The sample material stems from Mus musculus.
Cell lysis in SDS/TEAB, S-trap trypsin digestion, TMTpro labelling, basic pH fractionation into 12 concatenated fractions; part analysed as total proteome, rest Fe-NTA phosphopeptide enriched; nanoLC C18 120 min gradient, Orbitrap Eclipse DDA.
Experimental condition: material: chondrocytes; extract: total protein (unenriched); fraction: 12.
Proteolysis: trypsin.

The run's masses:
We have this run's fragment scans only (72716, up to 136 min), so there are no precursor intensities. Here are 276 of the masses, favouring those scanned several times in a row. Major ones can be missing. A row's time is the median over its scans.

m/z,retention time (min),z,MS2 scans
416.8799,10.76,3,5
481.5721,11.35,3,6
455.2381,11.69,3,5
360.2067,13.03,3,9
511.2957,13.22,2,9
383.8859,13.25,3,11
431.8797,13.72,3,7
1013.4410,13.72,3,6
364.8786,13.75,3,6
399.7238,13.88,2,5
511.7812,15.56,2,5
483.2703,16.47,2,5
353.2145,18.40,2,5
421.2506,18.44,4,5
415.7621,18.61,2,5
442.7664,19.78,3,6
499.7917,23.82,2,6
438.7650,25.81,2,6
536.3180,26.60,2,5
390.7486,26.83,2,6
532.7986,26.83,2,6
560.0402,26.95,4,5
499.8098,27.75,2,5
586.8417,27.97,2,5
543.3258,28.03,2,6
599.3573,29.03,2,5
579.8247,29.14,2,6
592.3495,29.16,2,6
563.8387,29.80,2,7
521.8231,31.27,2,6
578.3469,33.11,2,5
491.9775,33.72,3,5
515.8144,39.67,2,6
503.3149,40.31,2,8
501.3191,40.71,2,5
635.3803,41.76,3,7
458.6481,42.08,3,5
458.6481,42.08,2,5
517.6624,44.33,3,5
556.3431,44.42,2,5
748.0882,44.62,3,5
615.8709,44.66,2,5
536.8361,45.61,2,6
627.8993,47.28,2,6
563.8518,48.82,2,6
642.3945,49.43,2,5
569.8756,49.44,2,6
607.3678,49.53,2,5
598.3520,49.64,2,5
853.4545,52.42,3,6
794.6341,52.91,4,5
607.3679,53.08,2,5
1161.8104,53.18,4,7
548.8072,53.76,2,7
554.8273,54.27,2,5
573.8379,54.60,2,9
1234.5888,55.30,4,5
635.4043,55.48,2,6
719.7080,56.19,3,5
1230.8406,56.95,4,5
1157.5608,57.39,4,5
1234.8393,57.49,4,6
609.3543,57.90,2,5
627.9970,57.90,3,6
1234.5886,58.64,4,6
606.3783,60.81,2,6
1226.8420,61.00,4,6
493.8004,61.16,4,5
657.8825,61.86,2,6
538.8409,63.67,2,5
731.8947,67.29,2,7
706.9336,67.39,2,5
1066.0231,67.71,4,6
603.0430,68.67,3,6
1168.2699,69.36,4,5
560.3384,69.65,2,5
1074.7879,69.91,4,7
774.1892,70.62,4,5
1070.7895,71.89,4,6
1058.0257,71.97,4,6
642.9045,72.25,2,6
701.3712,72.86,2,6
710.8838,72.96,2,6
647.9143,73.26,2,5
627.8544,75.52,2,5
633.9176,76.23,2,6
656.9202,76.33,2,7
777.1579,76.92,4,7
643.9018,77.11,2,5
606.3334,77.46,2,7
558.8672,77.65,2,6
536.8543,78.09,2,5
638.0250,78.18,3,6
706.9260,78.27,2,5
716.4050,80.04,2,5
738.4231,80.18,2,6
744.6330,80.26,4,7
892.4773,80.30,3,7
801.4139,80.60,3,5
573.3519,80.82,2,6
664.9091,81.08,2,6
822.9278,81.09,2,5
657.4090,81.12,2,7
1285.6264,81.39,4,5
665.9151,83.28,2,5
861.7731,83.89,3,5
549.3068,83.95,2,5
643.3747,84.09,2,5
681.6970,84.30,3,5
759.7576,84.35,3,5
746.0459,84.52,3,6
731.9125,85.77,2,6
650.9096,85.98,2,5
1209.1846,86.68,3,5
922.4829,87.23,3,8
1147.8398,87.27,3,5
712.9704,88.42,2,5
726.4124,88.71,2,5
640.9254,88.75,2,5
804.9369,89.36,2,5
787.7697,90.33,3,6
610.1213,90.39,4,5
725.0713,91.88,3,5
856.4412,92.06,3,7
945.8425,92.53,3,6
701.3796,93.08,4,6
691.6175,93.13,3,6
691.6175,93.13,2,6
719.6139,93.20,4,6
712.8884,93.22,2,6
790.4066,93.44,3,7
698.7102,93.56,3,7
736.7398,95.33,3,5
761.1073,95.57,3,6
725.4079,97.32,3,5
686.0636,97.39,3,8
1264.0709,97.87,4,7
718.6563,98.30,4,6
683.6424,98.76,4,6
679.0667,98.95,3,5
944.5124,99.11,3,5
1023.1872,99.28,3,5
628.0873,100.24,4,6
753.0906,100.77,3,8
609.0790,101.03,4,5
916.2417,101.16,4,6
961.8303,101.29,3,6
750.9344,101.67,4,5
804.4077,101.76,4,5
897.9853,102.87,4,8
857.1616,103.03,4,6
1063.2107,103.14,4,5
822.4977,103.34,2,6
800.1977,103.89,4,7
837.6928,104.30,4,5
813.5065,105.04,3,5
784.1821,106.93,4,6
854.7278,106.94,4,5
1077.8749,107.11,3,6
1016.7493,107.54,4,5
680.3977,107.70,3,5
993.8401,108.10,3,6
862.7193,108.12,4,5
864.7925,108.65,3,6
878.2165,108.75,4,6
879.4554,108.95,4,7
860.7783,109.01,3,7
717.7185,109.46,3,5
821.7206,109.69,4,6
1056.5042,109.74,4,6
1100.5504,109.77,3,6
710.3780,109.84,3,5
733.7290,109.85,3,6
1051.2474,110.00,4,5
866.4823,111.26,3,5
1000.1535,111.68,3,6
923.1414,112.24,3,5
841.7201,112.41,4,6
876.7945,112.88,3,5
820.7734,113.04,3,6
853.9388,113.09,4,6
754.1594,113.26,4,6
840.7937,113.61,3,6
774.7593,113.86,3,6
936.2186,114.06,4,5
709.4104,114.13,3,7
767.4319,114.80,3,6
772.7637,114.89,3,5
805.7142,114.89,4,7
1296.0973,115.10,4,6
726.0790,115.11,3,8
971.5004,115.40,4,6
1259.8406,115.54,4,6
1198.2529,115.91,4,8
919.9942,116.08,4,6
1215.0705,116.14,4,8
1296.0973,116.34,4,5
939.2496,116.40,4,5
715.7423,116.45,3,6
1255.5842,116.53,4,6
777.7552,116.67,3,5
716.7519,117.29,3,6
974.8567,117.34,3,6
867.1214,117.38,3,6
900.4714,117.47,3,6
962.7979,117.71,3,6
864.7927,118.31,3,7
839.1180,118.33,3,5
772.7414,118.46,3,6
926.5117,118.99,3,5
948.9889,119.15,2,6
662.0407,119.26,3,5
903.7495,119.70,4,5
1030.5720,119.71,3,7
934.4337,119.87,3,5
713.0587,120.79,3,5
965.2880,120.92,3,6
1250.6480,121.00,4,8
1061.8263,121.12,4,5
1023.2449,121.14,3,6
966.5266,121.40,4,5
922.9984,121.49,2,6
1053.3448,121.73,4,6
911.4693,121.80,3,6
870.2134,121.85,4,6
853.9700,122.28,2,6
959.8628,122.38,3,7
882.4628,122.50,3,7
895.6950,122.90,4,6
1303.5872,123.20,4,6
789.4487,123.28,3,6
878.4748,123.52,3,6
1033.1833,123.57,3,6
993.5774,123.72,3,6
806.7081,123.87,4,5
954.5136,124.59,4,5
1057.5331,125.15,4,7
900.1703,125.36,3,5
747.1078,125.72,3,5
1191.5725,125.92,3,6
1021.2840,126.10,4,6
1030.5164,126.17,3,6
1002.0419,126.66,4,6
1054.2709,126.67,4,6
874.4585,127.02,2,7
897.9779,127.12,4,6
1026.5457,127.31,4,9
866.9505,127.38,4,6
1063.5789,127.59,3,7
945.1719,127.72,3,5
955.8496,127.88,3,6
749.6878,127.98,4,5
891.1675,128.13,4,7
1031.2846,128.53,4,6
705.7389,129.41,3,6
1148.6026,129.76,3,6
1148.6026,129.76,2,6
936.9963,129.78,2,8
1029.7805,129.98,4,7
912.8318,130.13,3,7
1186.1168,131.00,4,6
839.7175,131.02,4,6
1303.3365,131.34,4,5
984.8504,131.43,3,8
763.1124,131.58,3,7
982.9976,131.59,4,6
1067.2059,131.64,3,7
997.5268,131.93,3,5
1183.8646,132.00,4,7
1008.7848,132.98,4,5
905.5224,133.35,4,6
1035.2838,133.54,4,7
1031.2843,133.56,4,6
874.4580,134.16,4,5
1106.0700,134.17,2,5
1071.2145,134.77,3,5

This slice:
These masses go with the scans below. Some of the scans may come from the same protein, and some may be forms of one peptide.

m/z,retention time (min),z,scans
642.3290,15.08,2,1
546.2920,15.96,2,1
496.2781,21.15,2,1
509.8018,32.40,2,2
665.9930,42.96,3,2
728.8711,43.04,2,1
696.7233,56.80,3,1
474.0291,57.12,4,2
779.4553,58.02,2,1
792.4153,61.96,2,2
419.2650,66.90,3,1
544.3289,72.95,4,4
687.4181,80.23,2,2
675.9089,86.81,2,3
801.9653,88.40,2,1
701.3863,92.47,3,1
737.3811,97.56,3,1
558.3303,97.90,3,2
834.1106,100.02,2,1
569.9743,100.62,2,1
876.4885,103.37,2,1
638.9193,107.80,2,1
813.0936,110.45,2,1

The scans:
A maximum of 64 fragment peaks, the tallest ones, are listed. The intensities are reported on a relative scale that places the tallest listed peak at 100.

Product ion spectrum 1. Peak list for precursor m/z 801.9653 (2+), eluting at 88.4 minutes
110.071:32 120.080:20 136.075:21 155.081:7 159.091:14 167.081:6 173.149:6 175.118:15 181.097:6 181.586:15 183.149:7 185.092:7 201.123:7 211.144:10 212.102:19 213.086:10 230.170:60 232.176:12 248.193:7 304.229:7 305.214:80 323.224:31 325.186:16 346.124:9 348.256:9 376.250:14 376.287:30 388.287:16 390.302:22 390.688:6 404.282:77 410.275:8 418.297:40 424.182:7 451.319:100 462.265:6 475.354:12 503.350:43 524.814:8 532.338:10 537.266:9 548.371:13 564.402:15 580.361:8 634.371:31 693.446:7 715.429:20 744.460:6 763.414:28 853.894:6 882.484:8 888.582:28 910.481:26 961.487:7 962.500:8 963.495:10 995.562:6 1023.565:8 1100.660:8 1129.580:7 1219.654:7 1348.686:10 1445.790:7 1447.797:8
Possible peptides: {"[TMTpro]-ITDEFIEK[TMTpro]": 0.98}
Peak annotations: Imm-F = 120.080; cleaved tag = 305.214; int TDE = 346.124; a1 = 390.302; b1 = 418.297; y1 = 451.319; y2 = 580.361; b3 = 634.371; y3 = 693.446; b4 = 763.414; a5 = 882.484; b5 = 910.481; b6 = 1023.565

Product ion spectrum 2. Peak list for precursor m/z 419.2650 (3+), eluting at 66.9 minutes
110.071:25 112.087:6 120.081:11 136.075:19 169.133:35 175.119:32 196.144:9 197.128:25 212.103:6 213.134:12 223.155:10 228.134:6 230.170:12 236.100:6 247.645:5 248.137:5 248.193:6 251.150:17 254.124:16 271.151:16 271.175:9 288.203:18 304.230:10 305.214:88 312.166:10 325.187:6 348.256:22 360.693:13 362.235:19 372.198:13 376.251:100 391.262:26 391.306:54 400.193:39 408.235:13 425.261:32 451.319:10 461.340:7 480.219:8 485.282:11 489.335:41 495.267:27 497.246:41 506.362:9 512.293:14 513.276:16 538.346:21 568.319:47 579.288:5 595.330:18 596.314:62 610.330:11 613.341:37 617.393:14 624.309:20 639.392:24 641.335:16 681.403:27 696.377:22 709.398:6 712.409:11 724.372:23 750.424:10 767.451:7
Possible peptides: {"[TMTpro]-ALQTLHLR": 0.99}
Peak annotations: Imm-H = 110.071; Imm-R-NH3 = 112.087; y1 = 175.119; y3 2+ = 213.134; y2-NH3 = 271.175; y2 = 288.203; cleaved tag = 305.214; a1 = 348.256; b1 = 376.251; y3-NH3 = 408.235; y3 = 425.261; a2 = 461.340; b2 = 489.335; y4 = 538.346; b3 = 617.393; y5 = 639.392; y6-NH3 = 750.424; y6 = 767.451

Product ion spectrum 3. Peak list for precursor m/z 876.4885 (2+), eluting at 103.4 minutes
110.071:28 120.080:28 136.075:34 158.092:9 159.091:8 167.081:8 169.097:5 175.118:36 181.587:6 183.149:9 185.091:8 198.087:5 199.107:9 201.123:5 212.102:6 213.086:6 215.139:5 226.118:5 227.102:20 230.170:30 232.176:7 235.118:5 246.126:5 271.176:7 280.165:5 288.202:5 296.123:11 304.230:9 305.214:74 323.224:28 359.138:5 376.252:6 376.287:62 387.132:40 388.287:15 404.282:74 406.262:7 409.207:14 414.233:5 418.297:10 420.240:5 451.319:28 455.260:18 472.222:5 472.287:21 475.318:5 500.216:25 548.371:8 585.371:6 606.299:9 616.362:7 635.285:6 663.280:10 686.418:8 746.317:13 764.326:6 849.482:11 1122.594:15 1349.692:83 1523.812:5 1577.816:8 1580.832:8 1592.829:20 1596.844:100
Possible peptides: {"[TMTpro]-VPEC[Carbamidomethyl]LYTLPSLR": 0.99}
Peak annotations: Imm-Y = 136.075; y1-NH3 = 158.092; y1 = 175.118; y2-NH3 = 271.176; y2 = 288.202; cleaved tag = 305.214; a1 = 376.287; int PEC[Carbamidomethyl] = 387.132; b1 = 404.282; y4-NH3 = 455.260; y4 = 472.287; int PEC[Carbamidomethyl]L = 500.216; y5 = 585.371; int PEC[Carbamidomethyl]LY = 663.280; y6 = 686.418; int PEC[Carbamidomethyl]LYT = 764.326; y7 = 849.482; y9 = 1122.594

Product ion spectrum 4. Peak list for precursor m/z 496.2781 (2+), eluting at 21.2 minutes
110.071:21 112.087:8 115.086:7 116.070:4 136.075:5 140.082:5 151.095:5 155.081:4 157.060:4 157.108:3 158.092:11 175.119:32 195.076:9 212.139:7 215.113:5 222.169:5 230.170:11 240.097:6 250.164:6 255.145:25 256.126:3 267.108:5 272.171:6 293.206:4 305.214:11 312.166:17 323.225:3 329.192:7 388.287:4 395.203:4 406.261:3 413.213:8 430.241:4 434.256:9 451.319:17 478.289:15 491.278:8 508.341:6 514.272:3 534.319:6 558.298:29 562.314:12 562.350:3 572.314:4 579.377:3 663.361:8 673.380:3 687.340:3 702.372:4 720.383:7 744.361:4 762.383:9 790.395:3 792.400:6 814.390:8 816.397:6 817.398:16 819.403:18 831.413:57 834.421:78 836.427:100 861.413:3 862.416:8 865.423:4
Possible peptides: {"[TMTpro]-EGATGPR": 0.99}
Peak annotations: Imm-R-NH3 = 112.087; y1-H2O = 157.108; y1-NH3 = 158.092; y1 = 175.119; y2-NH3 = 255.145; int TGP = 256.126; y2 = 272.171; cleaved tag = 305.214; y3-NH3 = 312.166; y3 = 329.192; a1 = 406.261; y4-NH3 = 413.213; y4 = 430.241; b1 = 434.256; b2 = 491.278; a3 = 534.319; y6 = 558.298; b3 = 562.314; b4 = 663.361; b5-H2O = 702.372; b5 = 720.383

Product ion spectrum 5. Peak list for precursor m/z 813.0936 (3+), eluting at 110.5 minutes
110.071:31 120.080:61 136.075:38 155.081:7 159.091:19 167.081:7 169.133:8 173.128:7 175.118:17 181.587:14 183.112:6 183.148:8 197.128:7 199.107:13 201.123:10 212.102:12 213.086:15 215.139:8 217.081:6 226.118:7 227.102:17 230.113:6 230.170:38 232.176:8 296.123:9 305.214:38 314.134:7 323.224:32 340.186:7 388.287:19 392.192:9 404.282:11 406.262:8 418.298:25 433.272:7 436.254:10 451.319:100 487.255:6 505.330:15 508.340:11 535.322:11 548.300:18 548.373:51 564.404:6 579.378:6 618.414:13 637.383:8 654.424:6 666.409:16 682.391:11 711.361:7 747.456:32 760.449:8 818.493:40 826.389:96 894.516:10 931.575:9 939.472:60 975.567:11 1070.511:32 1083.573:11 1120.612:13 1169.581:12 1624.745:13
Possible peptides: {"[TMTpro]-QDYDLMVFPELDSQK[TMTpro] isolated at M+1": 0.99}
Peak annotations: Imm-F = 120.080; Imm-Y = 136.075; int PE-CO = 199.107; int PE = 227.102; cleaved tag = 305.214; int PEL = 340.186; b1 = 433.272; y1 = 451.319; int FPEL = 487.255; b2 = 548.300; y2 = 579.378; y3 = 666.409; b3 = 711.361; b4 = 826.389; y5 = 894.516; b5 = 939.472; b6 = 1070.511; y7 = 1120.612; b7 = 1169.581

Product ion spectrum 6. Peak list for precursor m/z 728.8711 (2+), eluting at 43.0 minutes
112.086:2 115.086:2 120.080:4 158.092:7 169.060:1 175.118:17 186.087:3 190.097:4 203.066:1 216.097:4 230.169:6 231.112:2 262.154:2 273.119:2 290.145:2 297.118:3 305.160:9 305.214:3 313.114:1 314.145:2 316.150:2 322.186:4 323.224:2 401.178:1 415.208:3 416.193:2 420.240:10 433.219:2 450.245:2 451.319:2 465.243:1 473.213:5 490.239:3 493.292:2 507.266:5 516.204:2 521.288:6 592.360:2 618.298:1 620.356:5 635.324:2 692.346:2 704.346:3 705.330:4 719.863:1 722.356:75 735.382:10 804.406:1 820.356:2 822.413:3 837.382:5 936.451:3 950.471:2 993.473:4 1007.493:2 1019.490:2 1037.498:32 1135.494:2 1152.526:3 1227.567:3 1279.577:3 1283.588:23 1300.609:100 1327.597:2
Possible peptides: {"[TMTpro]-DTVDSQGQFR": 0.99}
Peak annotations: Imm-R-NH3 = 112.086; Imm-F = 120.080; y1-NH3 = 158.092; y1 = 175.118; int QG = 186.087; int DS = 203.066; int SQ = 216.097; int SQG = 273.119; y2-NH3 = 305.160; cleaved tag = 305.214; int QGQ = 314.145; int TVD = 316.150; y2 = 322.186; int SQGQ = 401.178; b1 = 420.240; y3-NH3 = 433.219; y3 = 450.245; y4-NH3 = 490.239; a2 = 493.292; y4 = 507.266; b2 = 521.288; a3 = 592.360; y5-NH3 = 618.298; b3 = 620.356; y5 = 635.324; y6-H2O = 704.346; y6-NH3 = 705.330; precursor-H2O 2+ = 719.863; y6 = 722.356; b4 = 735.382; b5-H2O = 804.406; y7-NH3 = 820.356; b5 = 822.413; y7 = 837.382; y8 = 936.451; b6 = 950.471; b7 = 1007.493; y9-H2O = 1019.490; y9 = 1037.498

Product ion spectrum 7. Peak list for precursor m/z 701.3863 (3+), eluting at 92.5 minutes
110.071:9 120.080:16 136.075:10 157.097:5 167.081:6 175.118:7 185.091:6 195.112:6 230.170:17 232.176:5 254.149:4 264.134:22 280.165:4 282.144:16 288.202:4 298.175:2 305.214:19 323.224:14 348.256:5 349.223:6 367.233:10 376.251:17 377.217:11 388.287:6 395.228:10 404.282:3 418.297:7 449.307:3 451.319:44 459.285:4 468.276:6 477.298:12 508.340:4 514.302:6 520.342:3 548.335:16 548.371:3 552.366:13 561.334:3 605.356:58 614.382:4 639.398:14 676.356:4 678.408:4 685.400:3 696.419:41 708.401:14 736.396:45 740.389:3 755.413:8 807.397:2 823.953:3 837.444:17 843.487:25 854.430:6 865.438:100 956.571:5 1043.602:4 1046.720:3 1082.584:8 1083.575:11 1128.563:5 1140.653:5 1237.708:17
Possible peptides: {"[TMTpro]-ATAGMEPPSLFGSTK[TMTpro]": 0.99}
Peak annotations: Imm-F = 120.080; int PS-CO = 157.097; int PS-H2O = 167.081; int PS = 185.091; int PP = 195.112; int PPS-H2O = 264.134; int PSL-H2O = 280.165; int PPS = 282.144; int PSL = 298.175; cleaved tag = 305.214; a1 = 348.256; b1 = 376.251; int PPSL = 395.228; a2 = 449.307; y1 = 451.319; b2-H2O = 459.285; b2 = 477.298; a3 = 520.342; b3 = 548.335; y2 = 552.366; b4 = 605.356; y3 = 639.398; y4-H2O = 678.408; y4 = 696.419; a5 = 708.401; b5 = 736.396; y11-H2O 2+ = 740.389; a6 = 837.444; y5 = 843.487; b6 = 865.438; y6 = 956.571; y7 = 1043.602; b9-H2O = 1128.563; y8 = 1140.653; y9 = 1237.708

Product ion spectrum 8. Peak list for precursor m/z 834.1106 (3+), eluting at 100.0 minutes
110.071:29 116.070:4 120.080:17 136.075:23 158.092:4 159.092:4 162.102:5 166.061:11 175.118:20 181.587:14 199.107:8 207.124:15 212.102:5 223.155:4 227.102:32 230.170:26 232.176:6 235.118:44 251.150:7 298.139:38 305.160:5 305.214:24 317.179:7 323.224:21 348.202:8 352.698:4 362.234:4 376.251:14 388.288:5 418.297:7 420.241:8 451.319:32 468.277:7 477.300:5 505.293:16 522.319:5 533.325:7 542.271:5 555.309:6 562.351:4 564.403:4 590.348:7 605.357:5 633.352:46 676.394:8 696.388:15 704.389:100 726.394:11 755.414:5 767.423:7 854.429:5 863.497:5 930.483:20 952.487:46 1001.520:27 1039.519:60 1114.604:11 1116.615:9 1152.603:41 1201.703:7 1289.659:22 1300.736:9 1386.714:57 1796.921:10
Possible peptides: {"[TMTpro]-AEQAPEALPHLSPEALGYFR": 0.99}
Peak annotations: Imm-H = 110.071; Imm-F = 120.080; Imm-Y = 136.075; y1-NH3 = 158.092; y1 = 175.118; int PE-CO = 199.107; int PH-CO = 207.124; int HL-CO = 223.155; int PE = 227.102; int PH = 235.118; int HL = 251.150; int APE = 298.139; y2-NH3 = 305.160; cleaved tag = 305.214; int LPH = 348.202; b1 = 376.251; a2 = 477.300; b2 = 505.293; y4 = 542.271; a3 = 605.357; b3 = 633.352; a4 = 676.394; b4 = 704.389; y6 = 726.394; b6 = 930.483; y8 = 952.487; b7 = 1001.520; y9 = 1039.519; b8 = 1114.604; y10 = 1152.603; y11 = 1289.659; y12 = 1386.714; y16 = 1796.921

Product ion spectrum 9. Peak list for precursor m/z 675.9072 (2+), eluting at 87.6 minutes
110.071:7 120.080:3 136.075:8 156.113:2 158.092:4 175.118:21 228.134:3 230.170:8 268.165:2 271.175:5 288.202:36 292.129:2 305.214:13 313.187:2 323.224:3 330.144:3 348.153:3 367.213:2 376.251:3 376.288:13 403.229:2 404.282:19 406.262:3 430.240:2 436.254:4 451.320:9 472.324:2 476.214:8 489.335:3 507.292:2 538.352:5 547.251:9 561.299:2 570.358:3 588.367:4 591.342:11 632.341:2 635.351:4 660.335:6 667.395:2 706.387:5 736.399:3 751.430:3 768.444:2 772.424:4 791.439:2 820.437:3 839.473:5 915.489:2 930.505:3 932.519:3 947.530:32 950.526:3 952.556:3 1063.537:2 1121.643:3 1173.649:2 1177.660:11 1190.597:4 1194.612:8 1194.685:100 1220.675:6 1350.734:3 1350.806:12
Possible peptides: not identified
A peptide near this m/z would explain some peaks: [TMTpro]-MAQALEDLR, 2+, precursor 675.87. Ions: y1 = 175.118; y2 = 288.202; y3 = 403.229; b2 = 507.292; b3 = 635.351; b4 = 706.387; y8 = 915.489; b7 = 1063.537

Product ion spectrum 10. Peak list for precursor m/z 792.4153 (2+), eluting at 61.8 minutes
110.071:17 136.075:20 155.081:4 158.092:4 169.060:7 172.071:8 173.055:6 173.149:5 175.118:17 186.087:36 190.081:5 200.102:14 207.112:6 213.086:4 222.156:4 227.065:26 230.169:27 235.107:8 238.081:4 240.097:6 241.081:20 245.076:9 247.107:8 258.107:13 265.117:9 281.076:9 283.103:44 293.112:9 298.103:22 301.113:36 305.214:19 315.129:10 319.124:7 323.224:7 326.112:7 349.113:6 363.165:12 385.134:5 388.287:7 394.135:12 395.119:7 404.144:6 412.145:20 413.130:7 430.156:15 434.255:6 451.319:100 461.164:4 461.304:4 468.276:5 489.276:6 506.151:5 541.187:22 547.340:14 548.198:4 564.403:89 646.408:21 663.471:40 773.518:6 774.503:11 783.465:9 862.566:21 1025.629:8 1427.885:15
Possible peptides: {"EDGQEYAQVIK[TMTpro]": 0.99}
Peak annotations: Imm-Y = 136.075; int GQ-CO = 158.092; int DG = 173.055; int GQ = 186.087; int AQ = 200.102; int YA-CO = 207.112; b2-H2O = 227.065; int YA = 235.107; int QE-H2O = 240.097; b2 = 245.076; int QE = 258.107; int EY-CO = 265.117; int EY = 293.112; int DGQ = 301.113; cleaved tag = 305.214; int GQE = 315.129; int YAQ = 363.165; b4-H2O = 412.145; b4-NH3 = 413.130; b4 = 430.156; y1 = 451.319; b5-H2O = 541.187; y2 = 564.403; y3 = 663.471; y4-H2O = 773.518; y4-NH3 = 774.503; y5 = 862.566; y6 = 1025.629

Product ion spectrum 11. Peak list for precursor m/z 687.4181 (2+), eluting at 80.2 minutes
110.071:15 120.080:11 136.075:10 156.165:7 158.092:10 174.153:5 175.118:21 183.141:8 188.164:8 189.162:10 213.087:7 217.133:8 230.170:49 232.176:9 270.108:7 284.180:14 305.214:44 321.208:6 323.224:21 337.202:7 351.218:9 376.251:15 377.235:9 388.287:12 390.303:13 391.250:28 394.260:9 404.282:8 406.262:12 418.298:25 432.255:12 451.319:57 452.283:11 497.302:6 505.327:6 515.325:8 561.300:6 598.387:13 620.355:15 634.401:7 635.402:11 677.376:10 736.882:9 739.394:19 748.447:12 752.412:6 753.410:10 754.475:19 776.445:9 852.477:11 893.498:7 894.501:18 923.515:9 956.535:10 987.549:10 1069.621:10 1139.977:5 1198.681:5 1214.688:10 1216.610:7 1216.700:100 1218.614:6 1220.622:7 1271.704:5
Possible peptides: {"[TMTpro]-LSDGVFK[TMTpro]": 0.99}
Peak annotations: Imm-F = 120.080; cleaved tag = 305.214; a1 = 390.303; b1 = 418.298; y1 = 451.319; b2 = 505.327; y2 = 598.387; b3 = 620.355; b4 = 677.376; a5 = 748.447; y4 = 754.475; b5 = 776.445; y5-NH3 = 852.477; b6 = 923.515; y6 = 956.535

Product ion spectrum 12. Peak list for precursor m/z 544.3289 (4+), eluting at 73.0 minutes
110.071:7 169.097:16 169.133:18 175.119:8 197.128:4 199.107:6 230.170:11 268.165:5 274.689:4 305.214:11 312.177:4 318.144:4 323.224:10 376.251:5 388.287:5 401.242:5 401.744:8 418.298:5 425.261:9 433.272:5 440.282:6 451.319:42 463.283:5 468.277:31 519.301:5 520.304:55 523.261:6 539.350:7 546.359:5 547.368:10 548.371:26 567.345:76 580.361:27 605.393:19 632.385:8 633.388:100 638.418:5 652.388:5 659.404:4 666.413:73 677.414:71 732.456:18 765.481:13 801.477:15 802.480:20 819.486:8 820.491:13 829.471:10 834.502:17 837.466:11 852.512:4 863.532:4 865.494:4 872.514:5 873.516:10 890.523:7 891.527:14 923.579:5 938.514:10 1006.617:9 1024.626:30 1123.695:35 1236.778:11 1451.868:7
Possible peptides: {"[TMTpro]-LFSILSMM[Oxidation]LLRPK[TMTpro] isolated at M+1": 0.35, "[TMTpro]-LFSILSM[Oxidation]MLLRPK[TMTpro] isolated at M+1": 0.15, "[TMTpro]-ALSINSGNTK[TMTpro]EK[TMTpro]": 0.10}
Peak annotations, taking the likeliest candidate: y2 2+ = 274.689; cleaved tag = 305.214; b1 = 418.298; y1 = 451.319; y2 = 548.371; b4 = 765.481

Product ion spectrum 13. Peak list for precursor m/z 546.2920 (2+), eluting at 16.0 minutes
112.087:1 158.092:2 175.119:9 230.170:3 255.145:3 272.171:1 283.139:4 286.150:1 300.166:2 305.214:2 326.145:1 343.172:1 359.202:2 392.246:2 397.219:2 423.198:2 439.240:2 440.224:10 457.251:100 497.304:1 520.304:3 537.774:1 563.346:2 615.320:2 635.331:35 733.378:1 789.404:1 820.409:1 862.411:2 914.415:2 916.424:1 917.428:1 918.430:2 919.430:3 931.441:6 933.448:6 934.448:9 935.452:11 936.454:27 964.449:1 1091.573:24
Possible peptides: {"[TMTpro]-SQDPGQR": 0.95}
Peak annotations: Imm-R-NH3 = 112.087; y1-NH3 = 158.092; y1 = 175.119; int PGQ = 283.139; y2-NH3 = 286.150; cleaved tag = 305.214; y3-NH3 = 343.172; b1 = 392.246; y4-H2O = 439.240; y4-NH3 = 440.224; y4 = 457.251; b2 = 520.304; precursor-NH3 2+ = 537.774; b3 = 635.331; b5 = 789.404; precursor = 1091.573

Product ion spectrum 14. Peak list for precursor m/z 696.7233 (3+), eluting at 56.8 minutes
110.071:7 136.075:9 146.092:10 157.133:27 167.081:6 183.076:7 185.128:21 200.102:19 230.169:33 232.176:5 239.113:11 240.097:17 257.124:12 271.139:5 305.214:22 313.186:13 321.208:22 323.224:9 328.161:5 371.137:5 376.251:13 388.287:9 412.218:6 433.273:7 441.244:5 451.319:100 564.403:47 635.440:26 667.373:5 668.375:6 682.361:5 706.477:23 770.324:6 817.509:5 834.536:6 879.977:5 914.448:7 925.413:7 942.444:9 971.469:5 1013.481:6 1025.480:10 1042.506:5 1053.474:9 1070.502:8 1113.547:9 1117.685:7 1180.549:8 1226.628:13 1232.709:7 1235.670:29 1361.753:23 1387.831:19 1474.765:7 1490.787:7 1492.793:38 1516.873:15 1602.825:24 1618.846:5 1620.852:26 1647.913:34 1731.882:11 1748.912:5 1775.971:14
Possible peptides: {"LAQQMENRPSVQAALK[TMTpro]": 0.99}
Peak annotations: a2 = 157.133; b2 = 185.128; int AQ = 200.102; int QQ = 257.124; int QAA = 271.139; cleaved tag = 305.214; b3 = 313.186; int AQQ = 328.161; int PSVQ = 412.218; b4 = 441.244; y1 = 451.319; y2 = 564.403; y3 = 635.440; y4 = 706.477; y5-NH3 = 817.509; y5 = 834.536; y13-NH3 2+ = 879.977; b8 = 971.469; y8 = 1117.685; y10 = 1387.831; y11 = 1516.873; y12 = 1647.913; y13 = 1775.971

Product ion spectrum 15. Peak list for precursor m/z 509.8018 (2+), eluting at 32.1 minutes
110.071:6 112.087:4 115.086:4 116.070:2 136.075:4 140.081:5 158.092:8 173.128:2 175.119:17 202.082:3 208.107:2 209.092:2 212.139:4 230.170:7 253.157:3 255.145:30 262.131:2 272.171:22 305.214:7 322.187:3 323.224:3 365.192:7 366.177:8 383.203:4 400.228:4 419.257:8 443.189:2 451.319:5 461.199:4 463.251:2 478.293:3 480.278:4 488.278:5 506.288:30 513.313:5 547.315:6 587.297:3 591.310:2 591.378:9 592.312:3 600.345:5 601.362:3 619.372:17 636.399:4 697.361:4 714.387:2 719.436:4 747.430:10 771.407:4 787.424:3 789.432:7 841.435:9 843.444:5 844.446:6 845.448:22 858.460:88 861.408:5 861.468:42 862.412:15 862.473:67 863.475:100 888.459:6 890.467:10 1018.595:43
Possible peptides: {"[TMTpro]-NSLAGPR": 0.75}
Peak annotations: Imm-R-NH3 = 112.087; y1-NH3 = 158.092; y1 = 175.119; y2-NH3 = 255.145; y2 = 272.171; cleaved tag = 305.214; y4-NH3 = 383.203; y4 = 400.228; b1 = 419.257; a2 = 478.293; b2-H2O = 488.278; b2 = 506.288; y5 = 513.313; a3 = 591.378; y6 = 600.345; b3-H2O = 601.362; b3 = 619.372; a5 = 719.436; b5 = 747.430; precursor = 1018.595

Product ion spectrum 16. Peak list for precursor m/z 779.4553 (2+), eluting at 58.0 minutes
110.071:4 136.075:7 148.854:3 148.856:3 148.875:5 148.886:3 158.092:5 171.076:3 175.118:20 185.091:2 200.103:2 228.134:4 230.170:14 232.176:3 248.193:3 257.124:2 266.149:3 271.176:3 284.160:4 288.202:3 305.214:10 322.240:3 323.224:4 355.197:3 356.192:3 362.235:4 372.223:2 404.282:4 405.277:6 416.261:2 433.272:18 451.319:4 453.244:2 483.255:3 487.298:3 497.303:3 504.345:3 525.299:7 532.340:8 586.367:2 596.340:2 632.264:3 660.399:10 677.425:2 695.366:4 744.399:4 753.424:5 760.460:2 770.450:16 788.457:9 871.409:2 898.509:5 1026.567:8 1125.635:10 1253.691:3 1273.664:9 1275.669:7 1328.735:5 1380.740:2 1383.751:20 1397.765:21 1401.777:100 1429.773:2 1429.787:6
Possible peptides: {"[TMTpro]-QVQQPSVAQLR": 0.99}
Peak annotations: y1-NH3 = 158.092; y1 = 175.118; int PSV-H2O = 266.149; y2-NH3 = 271.176; int PSV = 284.160; y2 = 288.202; cleaved tag = 305.214; int PSVA = 355.197; int VQQ = 356.192; a1 = 405.277; y3 = 416.261; b1 = 433.272; int VQQP = 453.244; int PSVAQ = 483.255; y4 = 487.298; a2 = 504.345; b2 = 532.340; y5 = 586.367; int PSVAQL = 596.340; b3 = 660.399; y7-NH3 = 753.424; a4 = 760.460; y7 = 770.450; b4 = 788.457; y8 = 898.509; y9 = 1026.567; y10 = 1125.635

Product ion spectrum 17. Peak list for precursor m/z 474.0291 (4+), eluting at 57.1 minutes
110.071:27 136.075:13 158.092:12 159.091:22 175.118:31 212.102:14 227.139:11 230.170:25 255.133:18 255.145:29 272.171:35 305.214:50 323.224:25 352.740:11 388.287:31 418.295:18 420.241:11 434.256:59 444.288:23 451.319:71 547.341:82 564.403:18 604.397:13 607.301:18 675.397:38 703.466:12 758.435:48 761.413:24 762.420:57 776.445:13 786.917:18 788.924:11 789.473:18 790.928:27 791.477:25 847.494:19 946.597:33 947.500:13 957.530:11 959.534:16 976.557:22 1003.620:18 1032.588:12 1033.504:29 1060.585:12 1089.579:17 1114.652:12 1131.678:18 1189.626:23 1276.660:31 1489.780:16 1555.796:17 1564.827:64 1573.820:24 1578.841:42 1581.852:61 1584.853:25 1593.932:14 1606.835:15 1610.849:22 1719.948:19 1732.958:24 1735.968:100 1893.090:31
Possible peptides: {"[TMTpro]-RWDQGLEK[TMTpro]PR": 0.99}
Peak annotations: y1-NH3 = 158.092; Imm-W = 159.091; y1 = 175.118; y2-NH3 = 255.145; y2 = 272.171; cleaved tag = 305.214; y3 2+ = 352.740; b3 = 762.420; y5 = 946.597; b5 = 947.500; y6 = 1003.620; a6 = 1032.588; b6 = 1060.585; y7-NH3 = 1114.652; y7 = 1131.678; b7 = 1189.626; precursor = 1893.090

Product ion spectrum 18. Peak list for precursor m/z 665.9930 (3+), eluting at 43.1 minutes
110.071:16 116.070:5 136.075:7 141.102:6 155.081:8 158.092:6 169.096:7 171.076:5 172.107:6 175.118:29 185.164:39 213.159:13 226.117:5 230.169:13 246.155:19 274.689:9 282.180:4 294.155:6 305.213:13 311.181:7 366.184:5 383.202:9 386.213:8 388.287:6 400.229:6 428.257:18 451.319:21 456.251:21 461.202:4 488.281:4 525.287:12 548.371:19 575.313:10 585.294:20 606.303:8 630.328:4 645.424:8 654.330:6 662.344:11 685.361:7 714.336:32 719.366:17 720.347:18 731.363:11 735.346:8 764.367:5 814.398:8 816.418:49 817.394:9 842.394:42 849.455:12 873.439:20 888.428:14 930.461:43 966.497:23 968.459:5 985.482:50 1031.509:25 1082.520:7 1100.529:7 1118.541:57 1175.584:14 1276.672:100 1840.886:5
Possible peptides: {"[TMTpro]-DGEEEENDEPPK[TMTpro]": 0.90}
Peak annotations: y2 2+ = 274.689; cleaved tag = 305.213; y1 = 451.319; y2 = 548.371; b3 = 606.303; y3 = 645.424; b4 = 735.346

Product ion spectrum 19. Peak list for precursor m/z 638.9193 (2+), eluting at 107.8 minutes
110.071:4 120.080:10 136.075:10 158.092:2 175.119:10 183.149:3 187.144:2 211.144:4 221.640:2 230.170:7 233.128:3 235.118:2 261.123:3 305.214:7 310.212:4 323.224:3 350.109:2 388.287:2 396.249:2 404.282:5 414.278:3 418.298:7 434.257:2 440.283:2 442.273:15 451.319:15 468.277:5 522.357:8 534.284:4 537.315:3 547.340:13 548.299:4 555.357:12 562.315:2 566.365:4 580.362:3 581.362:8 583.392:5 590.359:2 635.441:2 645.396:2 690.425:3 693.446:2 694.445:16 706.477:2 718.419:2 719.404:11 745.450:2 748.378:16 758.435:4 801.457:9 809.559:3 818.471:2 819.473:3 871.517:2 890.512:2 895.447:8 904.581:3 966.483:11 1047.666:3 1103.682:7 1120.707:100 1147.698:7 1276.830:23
Possible peptides: {"[TMTpro]-YLLPIVVR": 0.95}
Peak annotations: Imm-Y = 136.075; y1-NH3 = 158.092; y1 = 175.119; cleaved tag = 305.214; a1 = 440.283; b1 = 468.277; y5-NH3 = 566.365; b2 = 581.362; y5 = 583.392; b3 = 694.445; y7 = 809.559; b5 = 904.581; precursor = 1276.830

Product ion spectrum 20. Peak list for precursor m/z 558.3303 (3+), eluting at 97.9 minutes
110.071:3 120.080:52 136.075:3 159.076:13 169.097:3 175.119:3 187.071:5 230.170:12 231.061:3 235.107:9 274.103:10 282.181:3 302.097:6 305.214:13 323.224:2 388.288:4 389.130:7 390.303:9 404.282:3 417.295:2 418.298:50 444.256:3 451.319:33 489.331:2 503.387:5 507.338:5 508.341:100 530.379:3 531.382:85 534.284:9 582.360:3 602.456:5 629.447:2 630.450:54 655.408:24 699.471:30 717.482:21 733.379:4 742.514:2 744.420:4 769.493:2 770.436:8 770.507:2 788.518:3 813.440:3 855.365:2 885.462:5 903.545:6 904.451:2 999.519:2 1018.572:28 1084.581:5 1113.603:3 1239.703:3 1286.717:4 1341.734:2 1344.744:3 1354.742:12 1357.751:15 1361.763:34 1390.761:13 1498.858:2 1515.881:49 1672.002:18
Possible peptides: {"[TMTpro]-LLVSADDFGK[TMTpro]": 0.99}
Peak annotations: Imm-F = 120.080; int SA = 159.076; int AD = 187.071; int DD = 231.061; int SAD = 274.103; int ADD = 302.097; cleaved tag = 305.214; int SADD = 389.130; a1 = 390.303; b1 = 418.298; y1 = 451.319; a2 = 503.387; y2 = 508.341; b2 = 531.382; a3 = 602.456; b3 = 630.450; y3 = 655.408; b4-H2O = 699.471; b4 = 717.482; y4 = 770.436; b5-H2O = 770.507; b5 = 788.518; y5 = 885.462; b6 = 903.545; b7 = 1018.572

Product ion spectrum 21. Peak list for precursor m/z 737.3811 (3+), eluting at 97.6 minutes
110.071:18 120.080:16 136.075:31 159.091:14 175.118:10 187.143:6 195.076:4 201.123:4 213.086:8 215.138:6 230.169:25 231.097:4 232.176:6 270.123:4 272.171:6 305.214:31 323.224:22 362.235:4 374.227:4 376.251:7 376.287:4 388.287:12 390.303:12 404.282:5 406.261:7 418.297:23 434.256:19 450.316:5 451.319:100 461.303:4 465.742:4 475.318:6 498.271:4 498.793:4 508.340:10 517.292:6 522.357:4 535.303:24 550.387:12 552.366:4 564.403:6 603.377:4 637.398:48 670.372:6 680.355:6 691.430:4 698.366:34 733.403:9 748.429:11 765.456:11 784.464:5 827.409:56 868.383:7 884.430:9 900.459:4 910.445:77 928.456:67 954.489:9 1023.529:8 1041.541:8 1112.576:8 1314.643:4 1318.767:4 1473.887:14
Possible peptides: {"[TMTpro]-ETYETLASDMQWK[TMTpro]": 0.99}
Peak annotations: Imm-Y = 136.075; Imm-W = 159.091; int TL-CO = 187.143; int ET-H2O = 213.086; int TL = 215.138; int ET = 231.097; cleaved tag = 305.214; a1 = 406.261; b1 = 434.256; y1 = 451.319; b2-H2O = 517.292; b2 = 535.303; y2 = 637.398; a3 = 670.372; b3-H2O = 680.355; b3 = 698.366; y3-NH3 = 748.429; y3 = 765.456; b4 = 827.409; a5 = 900.459; b5-H2O = 910.445; b5 = 928.456; b6-H2O = 1023.529; b6 = 1041.541; b7 = 1112.576; b9 = 1314.643

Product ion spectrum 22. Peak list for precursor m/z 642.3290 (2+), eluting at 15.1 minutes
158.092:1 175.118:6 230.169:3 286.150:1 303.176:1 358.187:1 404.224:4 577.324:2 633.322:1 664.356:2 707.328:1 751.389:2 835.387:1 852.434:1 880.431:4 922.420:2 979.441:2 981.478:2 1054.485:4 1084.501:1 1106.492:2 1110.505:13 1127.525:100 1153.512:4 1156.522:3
Possible peptides: {"[TMTpro]-GSQSSETQR": 0.99}
Peak annotations: y1-NH3 = 158.092; y1 = 175.118; y2-NH3 = 286.150; y2 = 303.176; y3 = 404.224; b3 = 577.324; precursor-H2O 2+ = 633.322; b4 = 664.356; y6 = 707.328; b5 = 751.389; y7 = 835.387; a6 = 852.434; b6 = 880.431; y8 = 922.420; b7 = 981.478

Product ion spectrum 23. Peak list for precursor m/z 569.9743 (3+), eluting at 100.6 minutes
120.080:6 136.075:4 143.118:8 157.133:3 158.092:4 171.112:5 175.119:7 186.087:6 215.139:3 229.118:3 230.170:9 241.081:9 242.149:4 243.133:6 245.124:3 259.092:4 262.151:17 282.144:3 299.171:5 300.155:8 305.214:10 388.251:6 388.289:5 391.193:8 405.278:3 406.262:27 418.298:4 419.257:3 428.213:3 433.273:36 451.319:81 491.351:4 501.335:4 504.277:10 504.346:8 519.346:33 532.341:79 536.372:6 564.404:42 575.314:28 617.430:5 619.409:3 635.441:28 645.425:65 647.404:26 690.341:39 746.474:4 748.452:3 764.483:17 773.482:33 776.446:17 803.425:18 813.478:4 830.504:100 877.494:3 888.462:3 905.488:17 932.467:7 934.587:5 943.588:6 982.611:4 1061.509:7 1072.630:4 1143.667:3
Possible peptides: {"[TMTpro]-TLQEEIDALESR": 0.99}
Peak annotations: y1-NH3 = 158.092; y1 = 175.119; y2-NH3 = 245.124; y2 = 262.151; int IDA = 300.155; cleaved tag = 305.214; y3 = 391.193; b1 = 406.262; a2 = 491.351; b2-H2O = 501.335; y4 = 504.277; b2 = 519.346; y5 = 575.314; a3 = 619.409; b3 = 647.404; y6 = 690.341; a4 = 748.452; b4 = 776.446; y7 = 803.425; a5 = 877.494; b5-NH3 = 888.462; b5 = 905.488; y8 = 932.467; y9 = 1061.509

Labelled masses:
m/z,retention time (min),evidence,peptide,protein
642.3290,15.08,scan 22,[TMTpro]-GSQSSETQR,Nop9
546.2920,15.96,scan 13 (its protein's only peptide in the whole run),[TMTpro]-SQDPGQR,Znhit1 (rests on one peptide)
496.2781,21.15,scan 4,[TMTpro]-EGATGPR,Caskin2
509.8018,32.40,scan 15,[TMTpro]-NSLAGPR (uncertain),-
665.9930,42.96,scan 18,[TMTpro]-DGEEEENDEPPK[TMTpro],Nup50
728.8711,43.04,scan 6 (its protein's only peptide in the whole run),[TMTpro]-DTVDSQGQFR,Dnaaf5 (rests on one peptide)
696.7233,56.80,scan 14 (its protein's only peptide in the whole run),LAQQMENRPSVQAALK[TMTpro],Chtop (rests on one peptide)
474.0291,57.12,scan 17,[TMTpro]-RWDQGLEK[TMTpro]PR,Flii
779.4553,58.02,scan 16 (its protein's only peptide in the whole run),[TMTpro]-QVQQPSVAQLR,Wtap (rests on one peptide)
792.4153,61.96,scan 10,EDGQEYAQVIK[TMTpro],Eif1ax (or a close relative)
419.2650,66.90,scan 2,[TMTpro]-ALQTLHLR,Flii
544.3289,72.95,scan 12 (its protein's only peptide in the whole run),[TMTpro]-LFSILSMM[Oxidation]LLRPK[TMTpro] isolated at M+1 (only a guess),"Dnaaf5, if the peptide is right (rests on one peptide)"
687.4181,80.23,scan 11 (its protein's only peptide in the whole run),[TMTpro]-LSDGVFK[TMTpro],Prelp (rests on one peptide)
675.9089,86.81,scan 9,not assigned,-
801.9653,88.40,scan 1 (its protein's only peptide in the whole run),[TMTpro]-ITDEFIEK[TMTpro],Lix1l (rests on one peptide)
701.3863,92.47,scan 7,[TMTpro]-ATAGMEPPSLFGSTK[TMTpro],Nup50
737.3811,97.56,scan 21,[TMTpro]-ETYETLASDMQWK[TMTpro],Ppp4r1
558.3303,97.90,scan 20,[TMTpro]-LLVSADDFGK[TMTpro],Eml2
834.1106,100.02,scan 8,[TMTpro]-AEQAPEALPHLSPEALGYFR,Nop9
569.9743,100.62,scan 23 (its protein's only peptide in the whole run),[TMTpro]-TLQEEIDALESR,Pfdn4 (rests on one peptide)
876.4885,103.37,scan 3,[TMTpro]-VPEC[Carbamidomethyl]LYTLPSLR,Flii
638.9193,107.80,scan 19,[TMTpro]-YLLPIVVR,Ppp4r1
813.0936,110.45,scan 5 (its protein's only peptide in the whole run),[TMTpro]-QDYDLMVFPELDSQK[TMTpro] isolated at M+1,Pik3c2a (rests on one peptide)

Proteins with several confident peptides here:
- Scans 2, 3 and 17: 3 peptides of Protein flightless-1 homolog (Flii, Q9JJ28). These scans cover residues 199-206, 238-249 and 475-484 of its 1271 residues.
- Scans 7 and 18: 2 peptides of Nuclear pore complex protein Nup50 (Nup50, Q9JIH2). These scans cover residues 215-229 and 333-344 of its 466 residues.
- Scans 8 and 22: 2 peptides of Nucleolar protein 9 (Nop9, Q8BMC4). These scans cover residues 47-66 and 228-236 of its 636 residues.
- Scans 19 and 21: 2 peptides of Serine/threonine-protein phosphatase 4 regulatory subunit 1 (Ppp4r1, Q8K2V1). These scans cover residues 131-138 and 667-679 of its 951 residues.